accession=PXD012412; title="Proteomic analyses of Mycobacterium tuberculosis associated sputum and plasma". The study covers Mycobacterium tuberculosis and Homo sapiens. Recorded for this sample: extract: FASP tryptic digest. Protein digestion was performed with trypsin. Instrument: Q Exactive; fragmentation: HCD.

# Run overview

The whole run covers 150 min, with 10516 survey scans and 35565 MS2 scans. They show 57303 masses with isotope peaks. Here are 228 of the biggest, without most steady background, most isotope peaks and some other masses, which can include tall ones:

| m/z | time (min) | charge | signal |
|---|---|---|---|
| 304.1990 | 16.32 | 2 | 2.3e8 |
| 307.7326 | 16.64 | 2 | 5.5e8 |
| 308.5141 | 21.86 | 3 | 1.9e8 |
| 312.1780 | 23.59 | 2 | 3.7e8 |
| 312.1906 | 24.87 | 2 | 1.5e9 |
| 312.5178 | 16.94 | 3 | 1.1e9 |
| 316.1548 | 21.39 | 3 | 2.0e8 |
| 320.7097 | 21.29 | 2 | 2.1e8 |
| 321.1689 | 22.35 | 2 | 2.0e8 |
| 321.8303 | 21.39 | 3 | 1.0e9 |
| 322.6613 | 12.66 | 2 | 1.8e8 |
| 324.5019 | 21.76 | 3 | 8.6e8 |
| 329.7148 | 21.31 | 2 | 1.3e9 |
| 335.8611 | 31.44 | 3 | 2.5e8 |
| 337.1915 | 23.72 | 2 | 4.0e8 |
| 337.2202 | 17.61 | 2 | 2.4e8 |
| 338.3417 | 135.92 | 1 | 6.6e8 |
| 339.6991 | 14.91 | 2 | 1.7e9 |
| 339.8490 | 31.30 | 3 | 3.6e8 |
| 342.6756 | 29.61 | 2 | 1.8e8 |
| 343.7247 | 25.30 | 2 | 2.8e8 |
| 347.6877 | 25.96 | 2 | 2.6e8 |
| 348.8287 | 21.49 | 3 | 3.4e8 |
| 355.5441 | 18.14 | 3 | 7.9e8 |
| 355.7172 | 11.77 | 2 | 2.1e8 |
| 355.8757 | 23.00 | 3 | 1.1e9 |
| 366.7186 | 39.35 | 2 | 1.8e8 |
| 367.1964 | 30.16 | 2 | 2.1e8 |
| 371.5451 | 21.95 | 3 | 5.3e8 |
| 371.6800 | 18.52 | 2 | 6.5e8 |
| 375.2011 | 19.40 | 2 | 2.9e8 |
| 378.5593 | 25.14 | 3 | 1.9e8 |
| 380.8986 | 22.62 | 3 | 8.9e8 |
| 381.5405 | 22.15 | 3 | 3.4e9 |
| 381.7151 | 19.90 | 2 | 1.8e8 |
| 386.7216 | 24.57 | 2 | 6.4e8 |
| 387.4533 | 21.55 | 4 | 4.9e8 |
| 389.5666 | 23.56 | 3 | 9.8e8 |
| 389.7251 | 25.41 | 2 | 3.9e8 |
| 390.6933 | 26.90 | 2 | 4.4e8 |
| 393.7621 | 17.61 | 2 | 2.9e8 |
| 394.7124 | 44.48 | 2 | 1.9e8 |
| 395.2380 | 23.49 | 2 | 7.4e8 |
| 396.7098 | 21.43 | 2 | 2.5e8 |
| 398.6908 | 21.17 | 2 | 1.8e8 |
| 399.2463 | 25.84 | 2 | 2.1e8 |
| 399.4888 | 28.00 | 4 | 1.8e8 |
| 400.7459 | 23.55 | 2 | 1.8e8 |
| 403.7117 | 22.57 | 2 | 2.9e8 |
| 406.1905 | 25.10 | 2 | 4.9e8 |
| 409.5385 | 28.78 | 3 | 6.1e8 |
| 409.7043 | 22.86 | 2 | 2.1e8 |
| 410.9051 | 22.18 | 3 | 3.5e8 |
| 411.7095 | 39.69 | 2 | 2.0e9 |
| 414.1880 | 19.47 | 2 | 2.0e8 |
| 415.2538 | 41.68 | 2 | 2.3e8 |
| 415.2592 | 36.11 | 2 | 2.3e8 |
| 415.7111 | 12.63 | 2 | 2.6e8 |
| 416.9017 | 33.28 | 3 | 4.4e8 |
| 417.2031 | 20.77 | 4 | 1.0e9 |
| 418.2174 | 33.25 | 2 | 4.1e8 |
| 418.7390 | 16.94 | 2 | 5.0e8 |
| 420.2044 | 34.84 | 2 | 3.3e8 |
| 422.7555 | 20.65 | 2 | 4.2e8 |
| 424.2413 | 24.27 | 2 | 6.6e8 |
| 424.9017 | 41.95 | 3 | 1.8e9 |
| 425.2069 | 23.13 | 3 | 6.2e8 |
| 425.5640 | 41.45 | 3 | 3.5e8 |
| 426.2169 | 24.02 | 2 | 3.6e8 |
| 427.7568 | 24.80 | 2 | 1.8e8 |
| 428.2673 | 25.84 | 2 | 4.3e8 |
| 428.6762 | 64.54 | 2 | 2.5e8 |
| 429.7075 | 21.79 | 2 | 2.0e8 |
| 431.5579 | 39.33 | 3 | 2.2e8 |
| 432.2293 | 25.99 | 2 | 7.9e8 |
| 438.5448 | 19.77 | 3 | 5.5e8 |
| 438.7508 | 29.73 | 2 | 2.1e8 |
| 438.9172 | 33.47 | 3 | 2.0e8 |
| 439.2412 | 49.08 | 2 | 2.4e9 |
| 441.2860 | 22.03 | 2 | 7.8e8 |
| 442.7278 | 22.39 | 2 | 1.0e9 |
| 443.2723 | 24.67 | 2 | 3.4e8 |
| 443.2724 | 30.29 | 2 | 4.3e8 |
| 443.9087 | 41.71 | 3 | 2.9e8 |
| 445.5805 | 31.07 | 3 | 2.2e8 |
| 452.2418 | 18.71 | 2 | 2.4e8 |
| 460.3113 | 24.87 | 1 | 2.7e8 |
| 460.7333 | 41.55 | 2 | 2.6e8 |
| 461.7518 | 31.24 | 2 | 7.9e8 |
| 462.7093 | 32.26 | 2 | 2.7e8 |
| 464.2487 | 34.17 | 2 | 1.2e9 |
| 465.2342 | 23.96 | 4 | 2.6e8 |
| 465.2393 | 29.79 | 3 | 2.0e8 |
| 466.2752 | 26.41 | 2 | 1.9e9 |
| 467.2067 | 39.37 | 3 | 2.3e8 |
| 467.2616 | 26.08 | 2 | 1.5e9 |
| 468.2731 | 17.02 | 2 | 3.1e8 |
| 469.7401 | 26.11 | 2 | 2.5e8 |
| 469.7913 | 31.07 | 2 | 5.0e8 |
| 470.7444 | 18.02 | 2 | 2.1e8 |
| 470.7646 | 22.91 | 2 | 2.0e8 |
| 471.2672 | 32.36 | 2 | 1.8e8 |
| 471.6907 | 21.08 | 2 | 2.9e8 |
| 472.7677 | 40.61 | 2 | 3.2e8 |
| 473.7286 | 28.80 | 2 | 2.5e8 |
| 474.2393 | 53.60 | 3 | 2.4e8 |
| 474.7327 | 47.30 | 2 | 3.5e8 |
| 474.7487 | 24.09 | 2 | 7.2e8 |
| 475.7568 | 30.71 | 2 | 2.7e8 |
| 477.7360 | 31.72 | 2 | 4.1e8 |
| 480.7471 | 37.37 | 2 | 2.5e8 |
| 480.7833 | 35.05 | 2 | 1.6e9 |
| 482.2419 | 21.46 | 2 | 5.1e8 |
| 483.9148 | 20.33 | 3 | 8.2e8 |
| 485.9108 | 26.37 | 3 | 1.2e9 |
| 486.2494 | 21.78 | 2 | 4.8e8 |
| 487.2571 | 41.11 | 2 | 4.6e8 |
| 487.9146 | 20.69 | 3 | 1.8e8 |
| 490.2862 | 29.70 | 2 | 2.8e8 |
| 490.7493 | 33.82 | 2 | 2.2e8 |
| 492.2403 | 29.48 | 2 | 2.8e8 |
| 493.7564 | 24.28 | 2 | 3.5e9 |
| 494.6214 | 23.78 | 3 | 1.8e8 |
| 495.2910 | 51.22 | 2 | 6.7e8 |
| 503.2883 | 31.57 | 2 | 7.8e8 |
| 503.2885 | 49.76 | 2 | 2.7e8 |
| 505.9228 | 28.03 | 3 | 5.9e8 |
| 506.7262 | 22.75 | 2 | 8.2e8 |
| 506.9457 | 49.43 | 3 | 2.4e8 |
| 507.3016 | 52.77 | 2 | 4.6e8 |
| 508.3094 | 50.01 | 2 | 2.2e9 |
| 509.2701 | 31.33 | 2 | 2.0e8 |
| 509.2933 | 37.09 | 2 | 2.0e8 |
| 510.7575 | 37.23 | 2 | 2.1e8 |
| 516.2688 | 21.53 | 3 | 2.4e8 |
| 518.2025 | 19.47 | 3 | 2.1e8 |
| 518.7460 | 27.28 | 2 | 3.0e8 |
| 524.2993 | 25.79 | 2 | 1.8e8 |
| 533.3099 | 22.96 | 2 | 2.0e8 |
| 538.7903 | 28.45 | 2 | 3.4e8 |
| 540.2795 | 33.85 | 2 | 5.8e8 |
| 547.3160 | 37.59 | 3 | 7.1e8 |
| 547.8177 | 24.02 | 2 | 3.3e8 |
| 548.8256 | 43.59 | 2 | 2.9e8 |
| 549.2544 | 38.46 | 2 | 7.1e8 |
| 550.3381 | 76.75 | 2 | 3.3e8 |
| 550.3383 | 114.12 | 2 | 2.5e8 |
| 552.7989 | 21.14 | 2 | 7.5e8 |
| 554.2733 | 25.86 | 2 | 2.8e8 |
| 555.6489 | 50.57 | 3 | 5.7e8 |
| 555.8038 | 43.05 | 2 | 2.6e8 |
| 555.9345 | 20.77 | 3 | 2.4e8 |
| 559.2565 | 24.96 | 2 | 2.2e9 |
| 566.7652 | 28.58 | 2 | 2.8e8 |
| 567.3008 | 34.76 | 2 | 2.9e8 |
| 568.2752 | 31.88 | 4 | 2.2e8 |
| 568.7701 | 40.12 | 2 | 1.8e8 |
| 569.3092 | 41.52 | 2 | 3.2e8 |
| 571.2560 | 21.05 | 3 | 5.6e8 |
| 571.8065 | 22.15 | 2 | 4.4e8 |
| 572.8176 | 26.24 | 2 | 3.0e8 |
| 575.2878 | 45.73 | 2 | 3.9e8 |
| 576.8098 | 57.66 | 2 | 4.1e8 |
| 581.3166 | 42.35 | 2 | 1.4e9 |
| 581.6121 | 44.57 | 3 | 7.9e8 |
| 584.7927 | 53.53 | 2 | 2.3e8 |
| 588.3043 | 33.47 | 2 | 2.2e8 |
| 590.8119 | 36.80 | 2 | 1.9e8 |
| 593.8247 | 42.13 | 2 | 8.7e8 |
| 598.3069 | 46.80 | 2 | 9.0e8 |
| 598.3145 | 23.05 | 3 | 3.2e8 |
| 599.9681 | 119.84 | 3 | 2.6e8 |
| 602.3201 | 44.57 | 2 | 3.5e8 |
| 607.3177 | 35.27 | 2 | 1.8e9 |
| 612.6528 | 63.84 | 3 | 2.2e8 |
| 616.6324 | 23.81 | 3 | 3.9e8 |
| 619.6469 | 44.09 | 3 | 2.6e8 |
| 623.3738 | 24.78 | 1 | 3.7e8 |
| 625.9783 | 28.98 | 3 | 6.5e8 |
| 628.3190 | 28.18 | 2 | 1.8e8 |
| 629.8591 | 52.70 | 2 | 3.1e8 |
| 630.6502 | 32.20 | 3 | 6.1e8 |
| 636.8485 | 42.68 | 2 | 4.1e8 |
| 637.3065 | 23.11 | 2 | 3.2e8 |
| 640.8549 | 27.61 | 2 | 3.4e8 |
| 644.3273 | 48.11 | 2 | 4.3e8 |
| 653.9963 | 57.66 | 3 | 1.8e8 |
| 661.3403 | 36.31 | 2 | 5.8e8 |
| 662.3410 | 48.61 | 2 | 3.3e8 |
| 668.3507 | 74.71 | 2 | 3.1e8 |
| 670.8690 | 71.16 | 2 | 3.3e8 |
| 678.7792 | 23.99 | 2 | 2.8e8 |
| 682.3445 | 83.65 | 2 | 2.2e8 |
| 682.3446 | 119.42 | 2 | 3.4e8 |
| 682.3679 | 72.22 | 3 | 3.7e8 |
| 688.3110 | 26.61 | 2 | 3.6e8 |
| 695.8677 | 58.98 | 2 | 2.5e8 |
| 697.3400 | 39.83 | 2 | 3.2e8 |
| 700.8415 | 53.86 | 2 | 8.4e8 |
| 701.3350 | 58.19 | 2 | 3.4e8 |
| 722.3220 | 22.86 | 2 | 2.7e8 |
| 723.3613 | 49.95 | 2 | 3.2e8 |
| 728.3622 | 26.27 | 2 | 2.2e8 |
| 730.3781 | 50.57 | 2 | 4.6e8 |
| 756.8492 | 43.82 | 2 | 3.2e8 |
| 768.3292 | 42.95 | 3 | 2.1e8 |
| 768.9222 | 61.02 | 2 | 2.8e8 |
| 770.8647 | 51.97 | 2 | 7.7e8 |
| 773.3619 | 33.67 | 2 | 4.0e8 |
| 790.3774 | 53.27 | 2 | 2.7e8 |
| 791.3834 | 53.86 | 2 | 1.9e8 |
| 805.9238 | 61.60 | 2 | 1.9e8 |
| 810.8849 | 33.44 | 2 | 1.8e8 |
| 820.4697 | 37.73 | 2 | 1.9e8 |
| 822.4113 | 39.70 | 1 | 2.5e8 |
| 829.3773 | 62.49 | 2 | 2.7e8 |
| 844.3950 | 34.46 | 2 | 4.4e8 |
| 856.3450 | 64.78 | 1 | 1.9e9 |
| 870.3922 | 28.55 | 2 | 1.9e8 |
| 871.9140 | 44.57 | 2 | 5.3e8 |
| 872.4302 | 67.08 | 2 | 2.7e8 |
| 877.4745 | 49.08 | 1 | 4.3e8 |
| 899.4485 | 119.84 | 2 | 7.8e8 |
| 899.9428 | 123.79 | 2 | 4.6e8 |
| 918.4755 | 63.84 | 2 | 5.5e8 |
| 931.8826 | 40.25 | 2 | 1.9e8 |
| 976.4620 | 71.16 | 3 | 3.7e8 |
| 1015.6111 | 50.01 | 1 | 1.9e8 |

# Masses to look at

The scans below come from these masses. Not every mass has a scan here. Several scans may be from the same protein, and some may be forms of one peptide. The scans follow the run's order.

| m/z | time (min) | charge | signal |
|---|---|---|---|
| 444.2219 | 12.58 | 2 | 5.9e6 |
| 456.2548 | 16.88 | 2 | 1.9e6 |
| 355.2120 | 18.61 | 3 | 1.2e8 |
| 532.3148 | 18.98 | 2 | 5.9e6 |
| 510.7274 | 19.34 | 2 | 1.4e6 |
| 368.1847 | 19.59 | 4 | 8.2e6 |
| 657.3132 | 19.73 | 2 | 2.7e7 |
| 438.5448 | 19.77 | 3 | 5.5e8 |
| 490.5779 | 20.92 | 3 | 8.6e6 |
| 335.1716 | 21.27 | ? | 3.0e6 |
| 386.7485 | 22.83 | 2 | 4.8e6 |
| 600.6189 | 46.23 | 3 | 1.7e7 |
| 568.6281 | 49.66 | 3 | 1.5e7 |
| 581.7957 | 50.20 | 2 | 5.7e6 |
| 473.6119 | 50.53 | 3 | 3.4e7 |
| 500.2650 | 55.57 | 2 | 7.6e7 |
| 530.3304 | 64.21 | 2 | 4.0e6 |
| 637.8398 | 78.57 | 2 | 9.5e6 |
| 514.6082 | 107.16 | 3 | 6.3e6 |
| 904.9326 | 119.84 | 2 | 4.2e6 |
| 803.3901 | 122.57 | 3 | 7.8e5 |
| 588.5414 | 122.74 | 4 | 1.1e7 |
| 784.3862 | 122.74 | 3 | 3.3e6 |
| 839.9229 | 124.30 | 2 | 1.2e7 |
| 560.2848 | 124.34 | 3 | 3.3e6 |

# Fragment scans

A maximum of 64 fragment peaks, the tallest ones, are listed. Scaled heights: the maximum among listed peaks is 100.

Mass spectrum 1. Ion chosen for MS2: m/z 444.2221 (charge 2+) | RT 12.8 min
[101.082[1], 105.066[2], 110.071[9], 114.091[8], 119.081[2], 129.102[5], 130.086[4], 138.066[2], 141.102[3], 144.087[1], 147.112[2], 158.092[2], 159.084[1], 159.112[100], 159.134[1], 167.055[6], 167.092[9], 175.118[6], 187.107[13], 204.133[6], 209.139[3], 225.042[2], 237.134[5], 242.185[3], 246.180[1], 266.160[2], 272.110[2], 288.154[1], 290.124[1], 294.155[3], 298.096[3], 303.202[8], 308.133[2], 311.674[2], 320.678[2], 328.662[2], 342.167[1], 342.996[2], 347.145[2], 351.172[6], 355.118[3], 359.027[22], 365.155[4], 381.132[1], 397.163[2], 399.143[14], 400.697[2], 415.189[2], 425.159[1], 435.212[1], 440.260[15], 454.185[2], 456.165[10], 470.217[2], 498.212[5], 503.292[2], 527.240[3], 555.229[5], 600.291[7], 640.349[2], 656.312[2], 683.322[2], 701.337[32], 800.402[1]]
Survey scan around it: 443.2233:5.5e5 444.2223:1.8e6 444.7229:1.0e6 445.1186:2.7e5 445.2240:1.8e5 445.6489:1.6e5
Fragment matches: 147.112 [y1 +K], 246.180 [y2 +V], 440.260 [y3 +H[+57.0215]], 600.291 [y4 +C[+57.0215]], 701.337 [y5 +T], 351.172 [y5^2], 800.402 [y6 +V], 187.107 [b2 +SV], 288.154 [b3 +T], 129.102 [y1-18], 130.086 [y1-17], 683.322 [y5-18], 342.167 [y5-18^2], 159.112 [a2], 435.212 [precursor-18^2], 266.160 [internal-H[+57.0215]V-28], 294.155 [internal-H[+57.0215]V], 355.118 [internal-C[+57.0215]H[+57.0215]], 454.185 [internal-C[+57.0215]H[+57.0215]V], 456.165 [internal-TC[+57.0215]H[+57.0215]], 555.229 [internal-VTC[+57.0215]H[+57.0215]], 110.071 [immonium H]
Proposed sequence: SVTC[+57.0215]H[+57.0215]VK (moderate)
Source protein: Immunoglobulin alpha-2 heavy chain (P0DOX2) (or a close relative), if the peptide is right

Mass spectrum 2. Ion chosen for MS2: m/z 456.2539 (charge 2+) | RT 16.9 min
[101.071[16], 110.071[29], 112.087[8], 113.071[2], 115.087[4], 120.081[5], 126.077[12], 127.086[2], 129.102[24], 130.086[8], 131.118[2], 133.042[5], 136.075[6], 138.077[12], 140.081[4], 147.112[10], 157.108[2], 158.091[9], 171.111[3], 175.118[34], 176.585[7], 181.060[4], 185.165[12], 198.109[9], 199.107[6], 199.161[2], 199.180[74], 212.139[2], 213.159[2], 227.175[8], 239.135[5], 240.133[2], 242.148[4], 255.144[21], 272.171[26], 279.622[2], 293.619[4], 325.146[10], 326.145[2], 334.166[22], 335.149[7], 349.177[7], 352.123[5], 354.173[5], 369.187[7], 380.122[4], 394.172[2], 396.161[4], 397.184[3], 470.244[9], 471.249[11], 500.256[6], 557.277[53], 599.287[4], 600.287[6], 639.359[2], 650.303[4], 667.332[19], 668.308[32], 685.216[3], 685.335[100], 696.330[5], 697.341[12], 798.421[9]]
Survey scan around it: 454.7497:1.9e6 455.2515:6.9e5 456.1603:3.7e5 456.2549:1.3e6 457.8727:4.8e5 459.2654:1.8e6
Fragment matches: 175.118 [y1 +R], 272.171 [y2 +P], 500.256 [y4 +NN], 557.277 [y5 +G], 685.335 [y6 +Q], 798.421 [y7 +I], 227.175 [b2 +LI], 157.108 [y1-18], 158.091 [y1-17], 255.144 [y2-17], 369.187 [y3-17], 668.308 [y6-17], 199.180 [a2], 242.148 [internal-IQ], 326.145 [internal-NNP], 101.071 [immonium Q], 112.087 [immonium R-17]
Proposed sequence: LIQGNNPR (very high)
Source protein: Guanylate-binding protein 6 (GBP6, Q6ZN66)

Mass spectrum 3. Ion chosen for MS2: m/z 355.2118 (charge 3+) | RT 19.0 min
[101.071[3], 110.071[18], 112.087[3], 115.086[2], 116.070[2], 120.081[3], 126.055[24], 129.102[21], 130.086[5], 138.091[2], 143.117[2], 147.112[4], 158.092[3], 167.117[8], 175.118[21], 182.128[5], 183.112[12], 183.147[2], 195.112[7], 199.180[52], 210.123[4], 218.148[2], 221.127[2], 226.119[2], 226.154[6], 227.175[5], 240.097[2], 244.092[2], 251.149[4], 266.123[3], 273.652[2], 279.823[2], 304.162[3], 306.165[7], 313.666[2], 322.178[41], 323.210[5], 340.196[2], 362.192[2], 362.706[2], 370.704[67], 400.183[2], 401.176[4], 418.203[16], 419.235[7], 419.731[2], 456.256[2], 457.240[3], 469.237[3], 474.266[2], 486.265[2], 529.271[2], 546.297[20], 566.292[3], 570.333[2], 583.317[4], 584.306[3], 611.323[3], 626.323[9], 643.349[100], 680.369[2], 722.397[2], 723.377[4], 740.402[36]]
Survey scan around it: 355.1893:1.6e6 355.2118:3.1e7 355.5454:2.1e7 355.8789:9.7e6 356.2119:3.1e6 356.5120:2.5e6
Fragment matches: 175.118 [y1 +R], 304.162 [y2 +E], 418.203 [y3 +N], 546.297 [y4 +K], 273.652 [y4^2], 643.349 [y5 +P], 322.178 [y5^2], 740.402 [y6 +P], 370.704 [y6^2], 419.235 [y7^2 +P], 279.823 [y7^3], 227.175 [b2 +LL], 158.092 [y1-17], 401.176 [y3-17], 529.271 [y4-17], 626.323 [y5-17], 313.666 [y5-17^2], 722.397 [y6-18], 723.377 [y6-17], 362.192 [y6-17^2], 199.180 [a2], 167.117 [internal-PP-28], 195.112 [internal-PP], 226.154 [internal-PK], 244.092 [internal-NE], 340.196 [internal-PKN], 469.237 [internal-PKNE], 566.292 [internal-PPKNE], 112.087 [immonium R-17]
Proposed sequence: LLPPPKNER (very high)
Source protein: Protein LEG1 homolog (LEG1, Q6P5S2)

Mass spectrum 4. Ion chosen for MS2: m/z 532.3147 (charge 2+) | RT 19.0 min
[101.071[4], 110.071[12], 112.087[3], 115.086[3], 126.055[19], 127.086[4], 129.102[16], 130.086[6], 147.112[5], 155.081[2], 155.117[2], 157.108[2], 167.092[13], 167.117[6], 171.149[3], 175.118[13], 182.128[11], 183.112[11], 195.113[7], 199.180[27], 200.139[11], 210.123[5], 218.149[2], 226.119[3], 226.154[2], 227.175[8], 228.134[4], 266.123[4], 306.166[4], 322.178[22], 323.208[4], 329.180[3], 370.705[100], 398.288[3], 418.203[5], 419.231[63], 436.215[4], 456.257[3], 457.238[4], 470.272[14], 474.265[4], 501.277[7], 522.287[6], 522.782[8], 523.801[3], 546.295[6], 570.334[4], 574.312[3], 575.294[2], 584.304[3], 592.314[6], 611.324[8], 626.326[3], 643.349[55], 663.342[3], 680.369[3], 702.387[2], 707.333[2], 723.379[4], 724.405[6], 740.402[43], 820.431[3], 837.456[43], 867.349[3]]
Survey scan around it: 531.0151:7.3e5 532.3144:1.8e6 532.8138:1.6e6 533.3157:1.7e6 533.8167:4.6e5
Same neutral mass as scan 3, in a different charge state and at about the same time. Recurring here: that scan's y1, y3, y4, y5, y5^2, y6, y6^2 and y7^2.
Fragment matches: 175.118 [y1 +R], 418.203 [y3 +NE], 546.295 [y4 +K], 643.349 [y5 +P], 322.178 [y5^2], 740.402 [y6 +P], 370.705 [y6^2], 837.456 [y7 +P], 419.231 [y7^2], 227.175 [b2 +LL], 157.108 [y1-18], 626.326 [y5-17], 723.379 [y6-17], 820.431 [y7-17], 199.180 [a2], 523.801 [precursor-17^2], 167.117 [internal-PP-28], 195.113 [internal-PP], 226.154 [internal-PK], 323.208 [internal-PPK], 663.342 [internal-PPPKNE], 112.087 [immonium R-17]
Proposed sequence: LLPPPKNER (very high)
Source protein: Protein LEG1 homolog (LEG1, Q6P5S2)

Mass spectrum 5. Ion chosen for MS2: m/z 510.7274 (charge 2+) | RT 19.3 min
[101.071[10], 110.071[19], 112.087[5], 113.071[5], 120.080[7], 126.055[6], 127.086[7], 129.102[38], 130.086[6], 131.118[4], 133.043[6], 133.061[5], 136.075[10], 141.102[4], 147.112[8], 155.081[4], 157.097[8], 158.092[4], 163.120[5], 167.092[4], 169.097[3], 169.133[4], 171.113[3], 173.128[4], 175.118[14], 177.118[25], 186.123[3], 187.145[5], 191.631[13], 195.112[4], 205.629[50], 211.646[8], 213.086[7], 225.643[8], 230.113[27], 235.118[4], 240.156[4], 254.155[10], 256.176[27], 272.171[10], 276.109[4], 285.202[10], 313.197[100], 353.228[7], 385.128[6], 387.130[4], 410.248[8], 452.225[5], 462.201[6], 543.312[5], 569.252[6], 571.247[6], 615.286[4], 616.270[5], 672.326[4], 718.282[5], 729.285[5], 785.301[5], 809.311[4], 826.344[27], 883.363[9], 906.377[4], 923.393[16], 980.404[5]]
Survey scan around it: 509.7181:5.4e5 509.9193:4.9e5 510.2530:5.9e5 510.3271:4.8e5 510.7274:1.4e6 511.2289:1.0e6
Fragment matches: 175.118 [y1 +R], 272.171 [y2 +P], 729.285 [y5 +C[+57.0215]C[+57.0215]H], 826.344 [y6 +P], 923.393 [y7 +P], 462.201 [y7^2], 195.112 [b2 +PP], 158.092 [y1-17], 809.311 [y6-17], 906.377 [y7-17], 110.071 [immonium H], 112.087 [immonium R-17], 133.043 [immonium C(cam)]
Proposed sequence: PPPC[+57.0215]C[+57.0215]HPR (very high)
Source protein: Immunoglobulin alpha-2 heavy chain (P0DOX2) (or a close relative)

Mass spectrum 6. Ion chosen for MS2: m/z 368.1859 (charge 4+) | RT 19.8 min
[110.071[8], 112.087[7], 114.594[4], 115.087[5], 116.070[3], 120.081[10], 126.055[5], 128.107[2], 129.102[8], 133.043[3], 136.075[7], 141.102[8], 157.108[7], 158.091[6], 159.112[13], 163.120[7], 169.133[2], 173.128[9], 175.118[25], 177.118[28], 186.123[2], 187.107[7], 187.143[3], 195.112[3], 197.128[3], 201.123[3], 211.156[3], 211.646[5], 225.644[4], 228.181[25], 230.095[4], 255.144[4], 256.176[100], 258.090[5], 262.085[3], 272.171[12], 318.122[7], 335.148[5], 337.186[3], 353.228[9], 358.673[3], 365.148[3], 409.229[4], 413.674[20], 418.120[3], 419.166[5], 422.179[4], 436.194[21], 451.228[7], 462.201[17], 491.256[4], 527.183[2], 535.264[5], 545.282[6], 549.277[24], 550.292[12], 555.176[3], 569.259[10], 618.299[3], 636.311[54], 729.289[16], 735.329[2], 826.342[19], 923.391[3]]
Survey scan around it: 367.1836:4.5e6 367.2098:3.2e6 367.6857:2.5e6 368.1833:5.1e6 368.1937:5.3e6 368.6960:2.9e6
Against scan 5, this peptide measures about 449.27 Da heavier. The peaks in common include that scan's y1, y2, y5, y6, y7 and y7^2.
Fragment matches: 175.118 [y1 +R], 272.171 [y2 +P], 409.229 [y3 +H], 569.259 [y4 +C[+57.0215]], 729.289 [y5 +C[+57.0215]], 365.148 [y5^2], 826.342 [y6 +P], 413.674 [y6^2], 923.391 [y7 +P], 462.201 [y7^2], 256.176 [b2 +RV], 353.228 [b3 +P], 177.118 [b3^2], 225.644 [b4^2 +P], 157.108 [y1-18], 158.091 [y1-17], 255.144 [y2-17], 120.081 [b2-17^2], 228.181 [a2], 169.133 [internal-VP-28], 195.112 [internal-PP], 197.128 [internal-VP], 230.095 [internal-PC[+57.0215]-28], 258.090 [internal-PC[+57.0215]], 418.120 [internal-PC[+57.0215]C[+57.0215]], 555.176 [internal-PC[+57.0215]C[+57.0215]H], 110.071 [immonium H], 112.087 [immonium R-17], 133.043 [immonium C(cam)]
Proposed sequence: RVPPPPPC[+57.0215]C[+57.0215]HPR (very high)
Source protein: Immunoglobulin alpha-2 heavy chain (P0DOX2) (or a close relative)

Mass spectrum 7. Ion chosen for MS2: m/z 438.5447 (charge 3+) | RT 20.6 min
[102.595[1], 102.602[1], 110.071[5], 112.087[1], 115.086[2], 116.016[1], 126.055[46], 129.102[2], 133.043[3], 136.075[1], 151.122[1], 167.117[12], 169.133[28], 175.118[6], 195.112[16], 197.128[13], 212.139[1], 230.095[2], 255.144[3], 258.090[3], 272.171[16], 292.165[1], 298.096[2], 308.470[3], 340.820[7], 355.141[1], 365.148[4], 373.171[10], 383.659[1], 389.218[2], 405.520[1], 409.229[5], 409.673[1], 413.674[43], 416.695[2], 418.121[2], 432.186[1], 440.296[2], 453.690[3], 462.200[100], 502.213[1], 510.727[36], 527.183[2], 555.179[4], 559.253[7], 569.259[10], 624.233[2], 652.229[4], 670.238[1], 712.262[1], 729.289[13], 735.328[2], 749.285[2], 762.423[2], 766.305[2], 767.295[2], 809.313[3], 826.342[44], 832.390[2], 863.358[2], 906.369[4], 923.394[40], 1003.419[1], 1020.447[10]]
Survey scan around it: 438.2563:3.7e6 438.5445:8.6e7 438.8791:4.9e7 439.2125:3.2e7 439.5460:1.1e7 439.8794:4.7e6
Relative to scan 6, this peptide measures about 156.10 Da lighter. The peaks in common include that scan's y3, y4, y5, y5^2, y6, y6^2, y7 and y7^2. Moved by the same mass: that scan's b3 to 197.128 (b2 here).
Fragment matches: 175.118 [y1 +R], 272.171 [y2 +P], 409.229 [y3 +H], 569.259 [y4 +C[+57.0215]], 729.289 [y5 +C[+57.0215]], 365.148 [y5^2], 826.342 [y6 +P], 413.674 [y6^2], 923.394 [y7 +P], 462.200 [y7^2], 1020.447 [y8 +P], 510.727 [y8^2], 340.820 [y8^3], 559.253 [y9^2 +P], 373.171 [y9^3], 405.520 [y10^3 +P], 197.128 [b2 +VP], 255.144 [y2-17], 712.262 [y5-17], 809.313 [y6-17], 906.369 [y7-17], 453.690 [y7-17^2], 1003.419 [y8-17], 502.213 [y8-17^2], 169.133 [a2], 167.117 [internal-PP-28], 195.112 [internal-PP], 230.095 [internal-PC[+57.0215]-28], 258.090 [internal-PC[+57.0215]], 292.165 [internal-PPP], 298.096 [internal-C[+57.0215]H], 355.141 [internal-PPC[+57.0215]], 389.218 [internal-PPPP], 418.121 [internal-PC[+57.0215]C[+57.0215]], 555.179 [internal-PC[+57.0215]C[+57.0215]H], 652.229 [internal-PPC[+57.0215]C[+57.0215]H], 749.285 [internal-PPPC[+57.0215]C[+57.0215]H], 110.071 [immonium H], 112.087 [immonium R-17], 133.043 [immonium C(cam)]
Proposed sequence: VPPPPPC[+57.0215]C[+57.0215]HPR (very high)
Source protein: Immunoglobulin alpha-2 heavy chain (P0DOX2) (or a close relative)

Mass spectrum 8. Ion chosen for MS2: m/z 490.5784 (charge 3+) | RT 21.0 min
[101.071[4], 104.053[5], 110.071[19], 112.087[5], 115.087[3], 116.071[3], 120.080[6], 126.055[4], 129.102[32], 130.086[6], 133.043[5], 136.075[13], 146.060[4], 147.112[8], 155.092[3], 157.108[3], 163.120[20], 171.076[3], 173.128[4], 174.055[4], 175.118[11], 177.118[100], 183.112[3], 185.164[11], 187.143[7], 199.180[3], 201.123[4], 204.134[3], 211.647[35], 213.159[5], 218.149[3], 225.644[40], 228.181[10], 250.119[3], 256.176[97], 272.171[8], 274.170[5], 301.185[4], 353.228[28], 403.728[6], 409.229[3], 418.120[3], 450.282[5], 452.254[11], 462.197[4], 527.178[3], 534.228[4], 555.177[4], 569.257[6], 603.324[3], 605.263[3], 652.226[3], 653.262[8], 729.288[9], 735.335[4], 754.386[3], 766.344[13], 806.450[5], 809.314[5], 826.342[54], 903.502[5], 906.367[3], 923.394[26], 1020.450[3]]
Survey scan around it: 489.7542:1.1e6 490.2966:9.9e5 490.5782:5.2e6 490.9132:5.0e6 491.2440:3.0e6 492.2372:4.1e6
Same neutral mass as scan 6, at another charge. The peaks in common include scan 6's y1, y2, y3, y4, y5, y6, y7 and y7^2.
Fragment matches: 175.118 [y1 +R], 272.171 [y2 +P], 409.229 [y3 +H], 569.257 [y4 +C[+57.0215]], 729.288 [y5 +C[+57.0215]], 826.342 [y6 +P], 923.394 [y7 +P], 462.197 [y7^2], 1020.450 [y8 +P], 256.176 [b2 +RV], 353.228 [b3 +P], 177.118 [b3^2], 450.282 [b4 +P], 225.644 [b4^2], 274.170 [b5^2 +P], 157.108 [y1-18], 809.314 [y6-17], 906.367 [y7-17], 120.080 [b2-17^2], 228.181 [a2], 418.120 [internal-PC[+57.0215]C[+57.0215]], 555.177 [internal-PC[+57.0215]C[+57.0215]H], 110.071 [immonium H], 112.087 [immonium R-17], 133.043 [immonium C(cam)]
Proposed sequence: RVPPPPPC[+57.0215]C[+57.0215]HPR (very high)
Source protein: Immunoglobulin alpha-2 heavy chain (P0DOX2) (or a close relative)

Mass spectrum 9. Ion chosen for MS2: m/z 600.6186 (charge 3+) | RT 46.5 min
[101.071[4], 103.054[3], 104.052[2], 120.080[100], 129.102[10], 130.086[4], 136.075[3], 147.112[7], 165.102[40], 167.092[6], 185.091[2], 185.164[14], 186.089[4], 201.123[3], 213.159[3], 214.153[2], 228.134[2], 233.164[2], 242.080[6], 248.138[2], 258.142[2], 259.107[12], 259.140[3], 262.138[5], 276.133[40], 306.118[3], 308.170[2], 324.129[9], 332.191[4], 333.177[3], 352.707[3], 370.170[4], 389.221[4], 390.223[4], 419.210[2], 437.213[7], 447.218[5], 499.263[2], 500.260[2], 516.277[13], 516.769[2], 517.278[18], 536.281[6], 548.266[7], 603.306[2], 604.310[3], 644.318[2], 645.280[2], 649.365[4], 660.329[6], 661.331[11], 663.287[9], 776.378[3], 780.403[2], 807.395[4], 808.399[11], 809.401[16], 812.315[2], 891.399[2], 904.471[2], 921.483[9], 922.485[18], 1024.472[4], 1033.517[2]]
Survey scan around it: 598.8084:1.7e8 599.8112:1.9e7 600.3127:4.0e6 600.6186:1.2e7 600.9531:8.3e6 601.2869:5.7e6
Fragment matches: 147.112 [y1 +K], 262.138 [y2 +D], 333.177 [y3 +A], 167.092 [y3^2], 447.218 [y4 +N], 548.266 [y5 +T], 663.287 [y6 +D], 776.378 [y7 +L], 891.399 [y8 +D], 213.159 [b2 +VI], 536.281 [b4 +EH[+57.0215]], 649.365 [b5 +I], 780.403 [b6 +M], 1024.472 [b8 +ED], 129.102 [y1-18], 130.086 [y1-17], 645.280 [y6-18], 185.164 [a2], 104.052 [immonium M]
Proposed sequence: VIEH[+57.0215]IMEDLDTNADK (low) or VIE[+57.0215]HIMEDLDTNADK (very low) or [+57.0215]-VIEHIMEDLDTNADK (very low)
Source protein: Protein S100-A9 (S100A9, P06702), if the peptide is right

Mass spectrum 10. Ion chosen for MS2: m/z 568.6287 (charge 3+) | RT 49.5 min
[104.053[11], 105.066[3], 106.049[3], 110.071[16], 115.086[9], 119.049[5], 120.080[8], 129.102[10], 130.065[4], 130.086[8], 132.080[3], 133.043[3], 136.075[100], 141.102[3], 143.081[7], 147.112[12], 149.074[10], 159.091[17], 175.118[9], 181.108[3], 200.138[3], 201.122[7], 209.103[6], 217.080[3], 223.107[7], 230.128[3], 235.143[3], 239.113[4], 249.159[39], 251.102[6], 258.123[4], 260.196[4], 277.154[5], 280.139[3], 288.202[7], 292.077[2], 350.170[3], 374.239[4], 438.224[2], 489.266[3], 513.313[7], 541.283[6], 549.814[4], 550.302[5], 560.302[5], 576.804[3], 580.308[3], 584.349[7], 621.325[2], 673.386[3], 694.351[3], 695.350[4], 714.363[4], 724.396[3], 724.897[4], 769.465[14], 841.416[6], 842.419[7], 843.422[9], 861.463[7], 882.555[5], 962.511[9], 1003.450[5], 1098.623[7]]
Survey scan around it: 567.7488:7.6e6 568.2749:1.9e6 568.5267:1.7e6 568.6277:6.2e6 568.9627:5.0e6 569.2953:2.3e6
Fragment matches: 147.112 [y1 +K], 260.196 [y2 +I], 374.239 [y3 +N], 489.266 [y4 +D], 560.302 [y5 +A], 673.386 [y6 +L], 861.463 [y8 +ST], 962.511 [y9 +T], 621.325 [y12^2 +AAH], 714.363 [y13^2 +W], 277.154 [b2 +YL], 129.102 [y1-18], 130.086 [y1-17], 541.283 [y10-18^2], 576.804 [y11-18^2], 249.159 [a2], 181.108 [internal-AH-28], 209.103 [internal-AH], 230.128 [internal-WA-28], 239.113 [internal-HT], 258.123 [internal-WA], 280.139 [internal-AAH], 110.071 [immonium H], 136.075 [immonium Y], 159.091 [immonium W]
Proposed sequence: YLWAAHTSTLADNIK (very high)
Source protein: Protein LEG1 homolog (LEG1, Q6P5S2)
Looks chimeric with: AALSYVSEIGKAPLQR/3 at m/z 568.32, with 143.081 [b2], 175.118 [y1], 513.313 [y4], 584.349 [y5], 769.465 [y7], 1098.623 [y10]

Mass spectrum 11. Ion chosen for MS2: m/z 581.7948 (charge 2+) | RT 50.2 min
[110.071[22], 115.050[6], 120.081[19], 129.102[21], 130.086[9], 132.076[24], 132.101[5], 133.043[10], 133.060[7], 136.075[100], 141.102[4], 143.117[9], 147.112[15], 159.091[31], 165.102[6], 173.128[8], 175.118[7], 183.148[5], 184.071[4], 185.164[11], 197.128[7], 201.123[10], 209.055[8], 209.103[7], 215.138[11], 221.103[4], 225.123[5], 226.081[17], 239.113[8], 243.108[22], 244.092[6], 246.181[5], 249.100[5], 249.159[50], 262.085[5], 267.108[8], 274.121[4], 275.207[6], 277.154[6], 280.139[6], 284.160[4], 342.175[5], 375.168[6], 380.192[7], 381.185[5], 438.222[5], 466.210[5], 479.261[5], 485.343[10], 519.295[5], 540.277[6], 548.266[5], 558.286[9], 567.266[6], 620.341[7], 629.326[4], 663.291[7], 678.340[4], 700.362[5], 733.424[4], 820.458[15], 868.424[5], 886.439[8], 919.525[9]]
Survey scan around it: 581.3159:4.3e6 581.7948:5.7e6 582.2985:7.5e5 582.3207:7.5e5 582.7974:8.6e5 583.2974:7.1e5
Fragment matches: 132.101 [y1 +L], 558.286 [y5], 629.326 [y6 +A], 700.362 [y7 +A], 886.439 [y8 +W], 277.154 [b2 +YL], 215.138 [y2-18], 540.277 [y5-18], 868.424 [y8-18], 249.159 [a2], 280.139 [internal-AAH], 381.185 [internal-AAHT], 110.071 [immonium H], 136.075 [immonium Y], 159.091 [immonium W]
Proposed sequence: YLWAAHTSTL (moderate)
Source protein: Protein LEG1 homolog (LEG1, Q6P5S2), if the peptide is right

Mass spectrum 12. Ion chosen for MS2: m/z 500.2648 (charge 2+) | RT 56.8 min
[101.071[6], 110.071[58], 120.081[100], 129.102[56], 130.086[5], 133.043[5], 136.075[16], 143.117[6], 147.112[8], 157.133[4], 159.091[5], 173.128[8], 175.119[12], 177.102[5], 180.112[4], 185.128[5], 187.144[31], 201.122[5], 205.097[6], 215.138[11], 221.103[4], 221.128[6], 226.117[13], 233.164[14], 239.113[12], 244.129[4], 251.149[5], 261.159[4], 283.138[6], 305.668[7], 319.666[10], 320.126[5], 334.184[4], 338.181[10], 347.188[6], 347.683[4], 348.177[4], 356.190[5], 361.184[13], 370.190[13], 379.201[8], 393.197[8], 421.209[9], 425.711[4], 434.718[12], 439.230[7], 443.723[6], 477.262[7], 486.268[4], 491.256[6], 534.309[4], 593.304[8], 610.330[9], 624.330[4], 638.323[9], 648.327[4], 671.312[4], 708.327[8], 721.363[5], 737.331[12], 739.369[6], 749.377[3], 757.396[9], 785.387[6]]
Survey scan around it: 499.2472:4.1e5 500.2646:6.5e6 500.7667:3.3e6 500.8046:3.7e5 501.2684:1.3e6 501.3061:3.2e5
Fragment matches: 147.112 [y1 +K], 648.327 [y5], 785.387 [y6 +H], 393.197 [y6^2], 443.723 [y7^2 +T], 215.138 [b2 +IT], 129.102 [y1-18], 130.086 [y1-17], 434.718 [y7-18^2], 334.184 [b3-18], 187.144 [a2], 491.256 [precursor-18^2], 101.071 [immonium Q], 110.071 [immonium H]
Proposed sequence: ITHQEMIK (low)
Source protein: Methylthioribulose-1-phosphate dehydratase (APIP, Q96GX9), if the peptide is right

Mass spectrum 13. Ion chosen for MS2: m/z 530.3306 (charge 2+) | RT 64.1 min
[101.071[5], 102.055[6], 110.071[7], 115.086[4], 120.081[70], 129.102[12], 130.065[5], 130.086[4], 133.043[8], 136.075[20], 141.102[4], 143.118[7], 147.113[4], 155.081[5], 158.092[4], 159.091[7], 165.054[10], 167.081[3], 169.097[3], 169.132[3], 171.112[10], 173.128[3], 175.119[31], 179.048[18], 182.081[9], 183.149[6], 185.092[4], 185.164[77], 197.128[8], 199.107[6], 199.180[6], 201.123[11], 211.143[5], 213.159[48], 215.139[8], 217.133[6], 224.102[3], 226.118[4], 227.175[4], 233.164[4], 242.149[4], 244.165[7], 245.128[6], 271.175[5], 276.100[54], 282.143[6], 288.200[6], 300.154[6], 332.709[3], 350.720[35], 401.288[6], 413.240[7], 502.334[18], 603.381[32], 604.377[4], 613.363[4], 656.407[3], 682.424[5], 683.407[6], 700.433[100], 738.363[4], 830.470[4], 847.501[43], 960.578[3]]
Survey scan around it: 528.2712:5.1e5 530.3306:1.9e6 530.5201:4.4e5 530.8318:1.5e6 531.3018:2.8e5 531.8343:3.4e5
Fragment matches: 175.119 [y1 +R], 288.200 [y2 +I], 401.288 [y3 +L], 502.334 [y4 +T], 603.381 [y5 +T], 700.433 [y6 +P], 350.720 [y6^2], 847.501 [y7 +F], 960.578 [y8 +L], 213.159 [b2 +VL], 158.092 [y1-17], 271.175 [y2-17], 682.424 [y6-18], 683.407 [y6-17], 830.470 [y7-17], 185.164 [a2], 171.112 [internal-PT-28], 197.128 [internal-TL-18], 199.107 [internal-PT], 199.180 [internal-LI-28], 215.139 [internal-TL], 217.133 [internal-FP-28], 227.175 [internal-LI], 245.128 [internal-FP], 282.143 [internal-PTT-18], 300.154 [internal-PTT], 413.240 [internal-PTTL], 120.081 [immonium F]
Proposed sequence: VLFPTTLIR (very high)
Source protein: Protein LEG1 homolog (LEG1, Q6P5S2)

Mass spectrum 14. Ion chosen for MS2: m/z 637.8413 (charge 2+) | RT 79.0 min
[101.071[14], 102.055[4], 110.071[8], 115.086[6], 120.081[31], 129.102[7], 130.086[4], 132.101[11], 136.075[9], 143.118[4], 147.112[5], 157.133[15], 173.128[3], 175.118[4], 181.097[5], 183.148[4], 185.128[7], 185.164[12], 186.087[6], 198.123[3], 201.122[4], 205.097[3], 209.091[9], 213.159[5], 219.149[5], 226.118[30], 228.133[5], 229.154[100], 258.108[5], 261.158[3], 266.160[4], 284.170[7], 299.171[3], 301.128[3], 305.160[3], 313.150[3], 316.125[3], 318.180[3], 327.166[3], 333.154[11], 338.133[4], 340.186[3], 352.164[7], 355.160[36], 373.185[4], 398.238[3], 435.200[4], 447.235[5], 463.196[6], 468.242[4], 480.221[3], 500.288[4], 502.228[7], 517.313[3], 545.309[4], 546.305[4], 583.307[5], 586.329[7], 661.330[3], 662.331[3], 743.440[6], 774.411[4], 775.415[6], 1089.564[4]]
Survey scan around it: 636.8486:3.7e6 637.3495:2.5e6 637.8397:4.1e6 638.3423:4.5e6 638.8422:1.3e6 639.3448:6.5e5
Fragment matches: 662.331 [y5], 775.415 [y6 +I], 201.122 [a2], 120.081 [immonium F]
Proposed sequence: DLAISINFWVP (low)
Source protein: Integrin alpha-D (ITGAD, Q13349), if the peptide is right

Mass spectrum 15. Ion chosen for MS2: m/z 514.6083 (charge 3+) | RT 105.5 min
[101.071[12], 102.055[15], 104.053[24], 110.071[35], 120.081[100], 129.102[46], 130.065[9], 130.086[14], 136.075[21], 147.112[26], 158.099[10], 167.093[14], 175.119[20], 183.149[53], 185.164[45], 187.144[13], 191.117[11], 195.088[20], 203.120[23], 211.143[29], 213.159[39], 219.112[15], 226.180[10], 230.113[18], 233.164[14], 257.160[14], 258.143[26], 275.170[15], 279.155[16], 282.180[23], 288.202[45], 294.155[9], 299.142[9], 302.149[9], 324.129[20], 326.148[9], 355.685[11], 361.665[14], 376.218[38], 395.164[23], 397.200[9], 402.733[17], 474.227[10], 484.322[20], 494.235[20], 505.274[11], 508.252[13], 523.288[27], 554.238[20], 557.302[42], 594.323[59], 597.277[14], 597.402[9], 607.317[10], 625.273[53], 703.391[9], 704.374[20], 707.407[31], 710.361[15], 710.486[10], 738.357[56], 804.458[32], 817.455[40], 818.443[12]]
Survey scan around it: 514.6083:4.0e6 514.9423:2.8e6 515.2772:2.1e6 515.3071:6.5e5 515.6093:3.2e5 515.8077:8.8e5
Fragment matches: 147.112 [y1 +K], 275.170 [y2 +Q], 376.218 [y3 +T], 523.288 [y4 +F], 594.323 [y5 +A], 707.407 [y6 +L], 804.458 [y7 +P], 402.733 [y7^2], 554.238 [b5], 625.273 [b6 +A], 738.357 [b7 +L], 129.102 [y1-18], 130.086 [y1-17], 257.160 [y2-18], 258.143 [y2-17], 505.274 [y4-18], 203.120 [a2], 597.277 [a6], 710.361 [a7], 167.093 [internal-GH-28], 183.149 [internal-LP-28], 191.117 [internal-AF-28], 195.088 [internal-GH], 211.143 [internal-LP], 219.112 [internal-AF], 230.113 [internal-TQ], 282.180 [internal-ALP], 294.155 [internal-VGH], 324.129 [internal-GHE], 395.164 [internal-GHEA], 101.071 [immonium Q], 102.055 [immonium E], 104.053 [immonium M], 110.071 [immonium H], 120.081 [immonium F]
Proposed sequence: MVGHEALPLAFTQK (very high)
Source protein: Immunoglobulin alpha-2 heavy chain (P0DOX2) (or a close relative)

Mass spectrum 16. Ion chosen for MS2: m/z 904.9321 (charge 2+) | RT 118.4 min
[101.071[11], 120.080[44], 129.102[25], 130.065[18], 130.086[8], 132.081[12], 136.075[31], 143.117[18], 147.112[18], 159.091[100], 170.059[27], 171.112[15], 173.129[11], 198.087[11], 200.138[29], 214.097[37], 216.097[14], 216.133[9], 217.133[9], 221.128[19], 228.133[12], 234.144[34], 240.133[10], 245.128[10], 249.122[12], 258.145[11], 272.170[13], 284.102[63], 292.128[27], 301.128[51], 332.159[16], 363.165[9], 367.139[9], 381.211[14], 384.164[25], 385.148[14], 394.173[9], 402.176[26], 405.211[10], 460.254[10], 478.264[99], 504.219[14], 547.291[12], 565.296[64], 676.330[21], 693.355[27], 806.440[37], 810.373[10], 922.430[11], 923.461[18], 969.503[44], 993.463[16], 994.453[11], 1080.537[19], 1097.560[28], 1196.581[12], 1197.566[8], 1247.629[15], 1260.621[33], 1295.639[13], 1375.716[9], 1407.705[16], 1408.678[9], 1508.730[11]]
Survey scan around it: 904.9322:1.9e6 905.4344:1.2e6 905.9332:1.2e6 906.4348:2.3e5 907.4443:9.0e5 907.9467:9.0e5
Fragment matches: 147.112 [y1 +K], 234.144 [y2 +S], 381.211 [y3 +F], 478.264 [y4 +P], 565.296 [y5 +S], 693.355 [y6 +Q], 806.440 [y7 +L], 969.503 [y8 +Y], 1097.560 [y9 +Q], 1260.621 [y10 +Y], 1508.730 [y12 +TF], 301.128 [b2 +WN], 402.176 [b3 +T], 129.102 [y1-18], 130.086 [y1-17], 216.133 [y2-18], 460.254 [y4-18], 547.291 [y5-18], 676.330 [y6-17], 1080.537 [y9-17], 284.102 [b2-17], 384.164 [b3-18], 385.148 [b3-17], 198.087 [internal-NT-18], 216.097 [internal-NT], 217.133 [internal-PF-28], 221.128 [internal-TF-28], 245.128 [internal-PF], 249.122 [internal-TF], 292.128 [internal-YQ], 332.159 [internal-SPF], 363.165 [internal-NTF], 405.211 [internal-QYL], 101.071 [immonium Q], 120.080 [immonium F], 136.075 [immonium Y], 159.091 [immonium W]
Proposed sequence: WNTFYQYLQSPFSK (very high)
Source protein: Protein LEG1 homolog (LEG1, Q6P5S2)

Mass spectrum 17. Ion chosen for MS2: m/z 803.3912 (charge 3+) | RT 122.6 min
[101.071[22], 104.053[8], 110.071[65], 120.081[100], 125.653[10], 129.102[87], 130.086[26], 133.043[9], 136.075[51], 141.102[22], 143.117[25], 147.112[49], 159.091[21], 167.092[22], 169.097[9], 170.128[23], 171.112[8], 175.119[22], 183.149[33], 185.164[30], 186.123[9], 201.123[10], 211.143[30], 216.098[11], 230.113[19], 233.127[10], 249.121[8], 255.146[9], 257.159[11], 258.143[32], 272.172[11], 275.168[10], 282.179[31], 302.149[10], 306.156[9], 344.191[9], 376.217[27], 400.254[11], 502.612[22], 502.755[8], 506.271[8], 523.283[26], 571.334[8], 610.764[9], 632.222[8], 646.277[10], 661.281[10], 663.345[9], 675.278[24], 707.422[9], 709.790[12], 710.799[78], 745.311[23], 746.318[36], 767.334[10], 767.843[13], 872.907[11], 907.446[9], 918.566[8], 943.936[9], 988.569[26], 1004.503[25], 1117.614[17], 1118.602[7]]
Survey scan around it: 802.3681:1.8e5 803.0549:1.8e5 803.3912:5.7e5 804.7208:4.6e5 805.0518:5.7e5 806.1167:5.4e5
Fragment matches: 147.112 [y1 +K], 275.168 [y2 +Q], 376.217 [y3 +T], 523.283 [y4 +F], 988.569 [y9], 1117.614 [y10 +E], 186.123 [b2 +KG], 646.277 [b11^2], 710.799 [b12^2 +E], 746.318 [b13^2 +A], 129.102 [y1-18], 130.086 [y1-17], 257.159 [y2-18], 258.143 [y2-17], 169.097 [b2-17], 183.149 [internal-LP-28], 211.143 [internal-LP], 230.113 [internal-TQ], 249.121 [internal-TF], 282.179 [internal-ALP], 101.071 [immonium Q], 104.053 [immonium M], 110.071 [immonium H], 120.081 [immonium F], 133.043 [immonium C(cam)]
Proposed sequence: KGETFSC[+57.0215]MVGH[+57.0215]EALPLAFTQK (very low) or KGE[+57.0215]TFSC[+57.0215]MVGHEALPLAFTQK (very low) or KGETFSC[+57.0215]M[+57.0215]VGHEALPLAFTQK (very low) or [+57.0215]-KGETFSC[+57.0215]MVGHEALPLAFTQK (very low)
Source protein: Immunoglobulin alpha-2 heavy chain (P0DOX2) (or a close relative), if the peptide is right

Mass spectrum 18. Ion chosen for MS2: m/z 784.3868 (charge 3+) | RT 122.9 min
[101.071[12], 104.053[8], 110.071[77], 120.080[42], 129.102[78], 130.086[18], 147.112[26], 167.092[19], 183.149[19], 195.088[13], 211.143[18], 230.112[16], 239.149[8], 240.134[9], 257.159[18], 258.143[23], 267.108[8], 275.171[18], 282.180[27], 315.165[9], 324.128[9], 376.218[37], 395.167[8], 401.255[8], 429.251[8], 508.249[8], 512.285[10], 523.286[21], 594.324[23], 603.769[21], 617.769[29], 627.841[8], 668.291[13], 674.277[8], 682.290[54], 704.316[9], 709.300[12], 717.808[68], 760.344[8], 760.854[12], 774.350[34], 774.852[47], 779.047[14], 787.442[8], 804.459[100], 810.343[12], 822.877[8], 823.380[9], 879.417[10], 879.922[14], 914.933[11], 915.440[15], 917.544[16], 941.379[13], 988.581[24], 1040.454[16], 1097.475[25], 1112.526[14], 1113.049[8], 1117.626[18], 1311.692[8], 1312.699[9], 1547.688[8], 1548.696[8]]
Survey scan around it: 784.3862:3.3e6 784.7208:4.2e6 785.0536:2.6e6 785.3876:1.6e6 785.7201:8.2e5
Relative to scan 15, the neutral mass is about 809.34 Da heavier. Shared peaks include scan 15's y1, y2, y3, y4, y5 and y7. Moved by the same mass: that scan's b7 to 1547.688 (b14 here).
Fragment matches: 147.112 [y1 +K], 275.171 [y2 +Q], 376.218 [y3 +T], 523.286 [y4 +F], 594.324 [y5 +A], 804.459 [y7 +PL], 917.544 [y8 +L], 988.581 [y9 +A], 1117.626 [y10 +E], 627.841 [y11^2 +H], 1311.692 [y12 +G], 315.165 [b3 +KGE], 810.343 [b7], 941.379 [b8 +M], 1040.454 [b9 +V], 1097.475 [b10 +G], 617.769 [b11^2 +H], 682.290 [b12^2 +E], 717.808 [b13^2 +A], 1547.688 [b14 +L], 774.350 [b14^2], 822.877 [b15^2 +P], 879.417 [b16^2 +L], 914.933 [b17^2 +A], 129.102 [y1-18], 130.086 [y1-17], 257.159 [y2-18], 258.143 [y2-17], 709.300 [b13-17^2], 167.092 [internal-GH-28], 183.149 [internal-LP-28], 195.088 [internal-GH], 211.143 [internal-LP], 230.112 [internal-TQ], 267.108 [internal-HE], 282.180 [internal-ALP], 324.128 [internal-GHE], 395.167 [internal-GHEA], 429.251 [internal-PLAF], 101.071 [immonium Q], 104.053 [immonium M], 110.071 [immonium H], 120.080 [immonium F], 774.852 [b14^2 M+1], 823.380 [b15^2 M+1], 879.922 [b16^2 M+1], 915.440 [b17^2 M+1], 1312.699 [y12 M+1], 1548.696 [b14 M+1]
Proposed sequence: KGETFSC[+57.0215]MVGHEALPLAFTQK (very high)
Source protein: Immunoglobulin alpha-2 heavy chain (P0DOX2) (or a close relative)

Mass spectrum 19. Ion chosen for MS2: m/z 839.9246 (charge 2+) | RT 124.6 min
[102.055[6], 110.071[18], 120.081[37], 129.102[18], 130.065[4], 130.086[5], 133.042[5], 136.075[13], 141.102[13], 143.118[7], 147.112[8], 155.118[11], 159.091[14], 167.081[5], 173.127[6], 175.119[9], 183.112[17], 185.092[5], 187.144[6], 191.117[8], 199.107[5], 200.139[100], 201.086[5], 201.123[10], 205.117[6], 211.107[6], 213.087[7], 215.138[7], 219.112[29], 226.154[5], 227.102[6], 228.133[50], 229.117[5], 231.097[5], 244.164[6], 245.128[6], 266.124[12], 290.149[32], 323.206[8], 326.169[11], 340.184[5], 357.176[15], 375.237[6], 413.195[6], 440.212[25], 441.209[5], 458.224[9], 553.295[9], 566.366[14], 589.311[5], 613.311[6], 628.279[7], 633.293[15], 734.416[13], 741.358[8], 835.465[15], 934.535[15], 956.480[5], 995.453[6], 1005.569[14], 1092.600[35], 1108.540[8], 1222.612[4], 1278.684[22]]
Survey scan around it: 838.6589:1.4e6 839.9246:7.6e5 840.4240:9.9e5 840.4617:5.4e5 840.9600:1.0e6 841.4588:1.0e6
Fragment matches: 205.117 [y2 +SV], 633.293 [y5 +HQY], 441.209 [y7^2 +TF], 995.453 [y8 +N], 1108.540 [y9 +I], 228.133 [b2 +NI], 357.176 [b3 +E], 458.224 [b4 +T], 211.107 [b2-17], 440.212 [b4-18], 553.295 [b5-18], 200.139 [a2], 102.055 [immonium E], 110.071 [immonium H], 120.081 [immonium F], 136.075 [immonium Y]
Proposed sequence: NIETIINTFHQYSV (very high)
Source protein: Protein S100-A9 (S100A9, P06702)

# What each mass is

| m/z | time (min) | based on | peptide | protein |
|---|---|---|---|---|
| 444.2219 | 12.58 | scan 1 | SVTC[+57.0215]H[+57.0215]VK (uncertain) | Immunoglobulin alpha-2 heavy chain (P0DOX2) (or a close relative), if the peptide is right |
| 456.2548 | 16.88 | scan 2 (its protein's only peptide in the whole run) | LIQGNNPR | GBP6 (rests on one peptide) |
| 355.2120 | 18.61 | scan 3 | LLPPPKNER | LEG1 |
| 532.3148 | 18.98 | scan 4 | LLPPPKNER | LEG1 |
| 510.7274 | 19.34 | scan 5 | PPPC[+57.0215]C[+57.0215]HPR | Immunoglobulin alpha-2 heavy chain (P0DOX2) (or a close relative) |
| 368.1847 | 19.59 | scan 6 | RVPPPPPC[+57.0215]C[+57.0215]HPR | Immunoglobulin alpha-2 heavy chain (P0DOX2) (or a close relative) |
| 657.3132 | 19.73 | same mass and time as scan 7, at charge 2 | VPPPPPC[+57.0215]C[+57.0215]HPR | Immunoglobulin alpha-2 heavy chain (P0DOX2) (or a close relative) |
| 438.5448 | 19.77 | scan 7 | VPPPPPC[+57.0215]C[+57.0215]HPR | Immunoglobulin alpha-2 heavy chain (P0DOX2) (or a close relative) |
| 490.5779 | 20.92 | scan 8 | RVPPPPPC[+57.0215]C[+57.0215]HPR | Immunoglobulin alpha-2 heavy chain (P0DOX2) (or a close relative) |
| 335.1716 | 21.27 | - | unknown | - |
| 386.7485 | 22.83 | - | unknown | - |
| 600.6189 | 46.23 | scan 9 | VIEH[+57.0215]IMEDLDTNADK (only a guess) | S100A9, if the peptide is right |
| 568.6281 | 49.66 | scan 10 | YLWAAHTSTLADNIK | LEG1 |
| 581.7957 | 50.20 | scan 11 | YLWAAHTSTL (uncertain) | LEG1, if the peptide is right |
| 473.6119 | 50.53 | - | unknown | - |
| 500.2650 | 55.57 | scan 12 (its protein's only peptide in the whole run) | ITHQEMIK (only a guess) | APIP, if the peptide is right (rests on one peptide) |
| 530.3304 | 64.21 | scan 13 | VLFPTTLIR | LEG1 |
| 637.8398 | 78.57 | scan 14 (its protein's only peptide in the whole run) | DLAISINFWVP (uncertain) | ITGAD, if the peptide is right (rests on one peptide) |
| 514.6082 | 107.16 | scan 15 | MVGHEALPLAFTQK | Immunoglobulin alpha-2 heavy chain (P0DOX2) (or a close relative) |
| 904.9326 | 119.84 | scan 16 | WNTFYQYLQSPFSK | LEG1 |
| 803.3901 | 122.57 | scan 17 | KGETFSC[+57.0215]MVGH[+57.0215]EALPLAFTQK (only a guess) | Immunoglobulin alpha-2 heavy chain (P0DOX2) (or a close relative), if the peptide is right |
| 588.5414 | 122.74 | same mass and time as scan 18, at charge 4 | KGETFSC[+57.0215]MVGHEALPLAFTQK | Immunoglobulin alpha-2 heavy chain (P0DOX2) (or a close relative) |
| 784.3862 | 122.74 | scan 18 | KGETFSC[+57.0215]MVGHEALPLAFTQK | Immunoglobulin alpha-2 heavy chain (P0DOX2) (or a close relative) |
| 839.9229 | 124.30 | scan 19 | NIETIINTFHQYSV | S100A9 |
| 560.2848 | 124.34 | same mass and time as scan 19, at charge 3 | NIETIINTFHQYSV | S100A9 |

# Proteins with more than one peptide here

- Scans 3, 4, 10, 13 and 16: 4 peptides of Protein LEG1 homolog (LEG1, Q6P5S2). These scans cover residues 158-166, 186-199, 206-220 and 250-258 of its 330 residues. Scan 11 may belong here too.
- Scans 5, 6, 7, 8, 15 and 18: 5 peptides of Immunoglobulin alpha-2 heavy chain (P0DOX2). These scans cover residues 217-228 and 409-429 of its 455 residues. Each could also come from a close relative. Scans 1 and 17 may belong here too.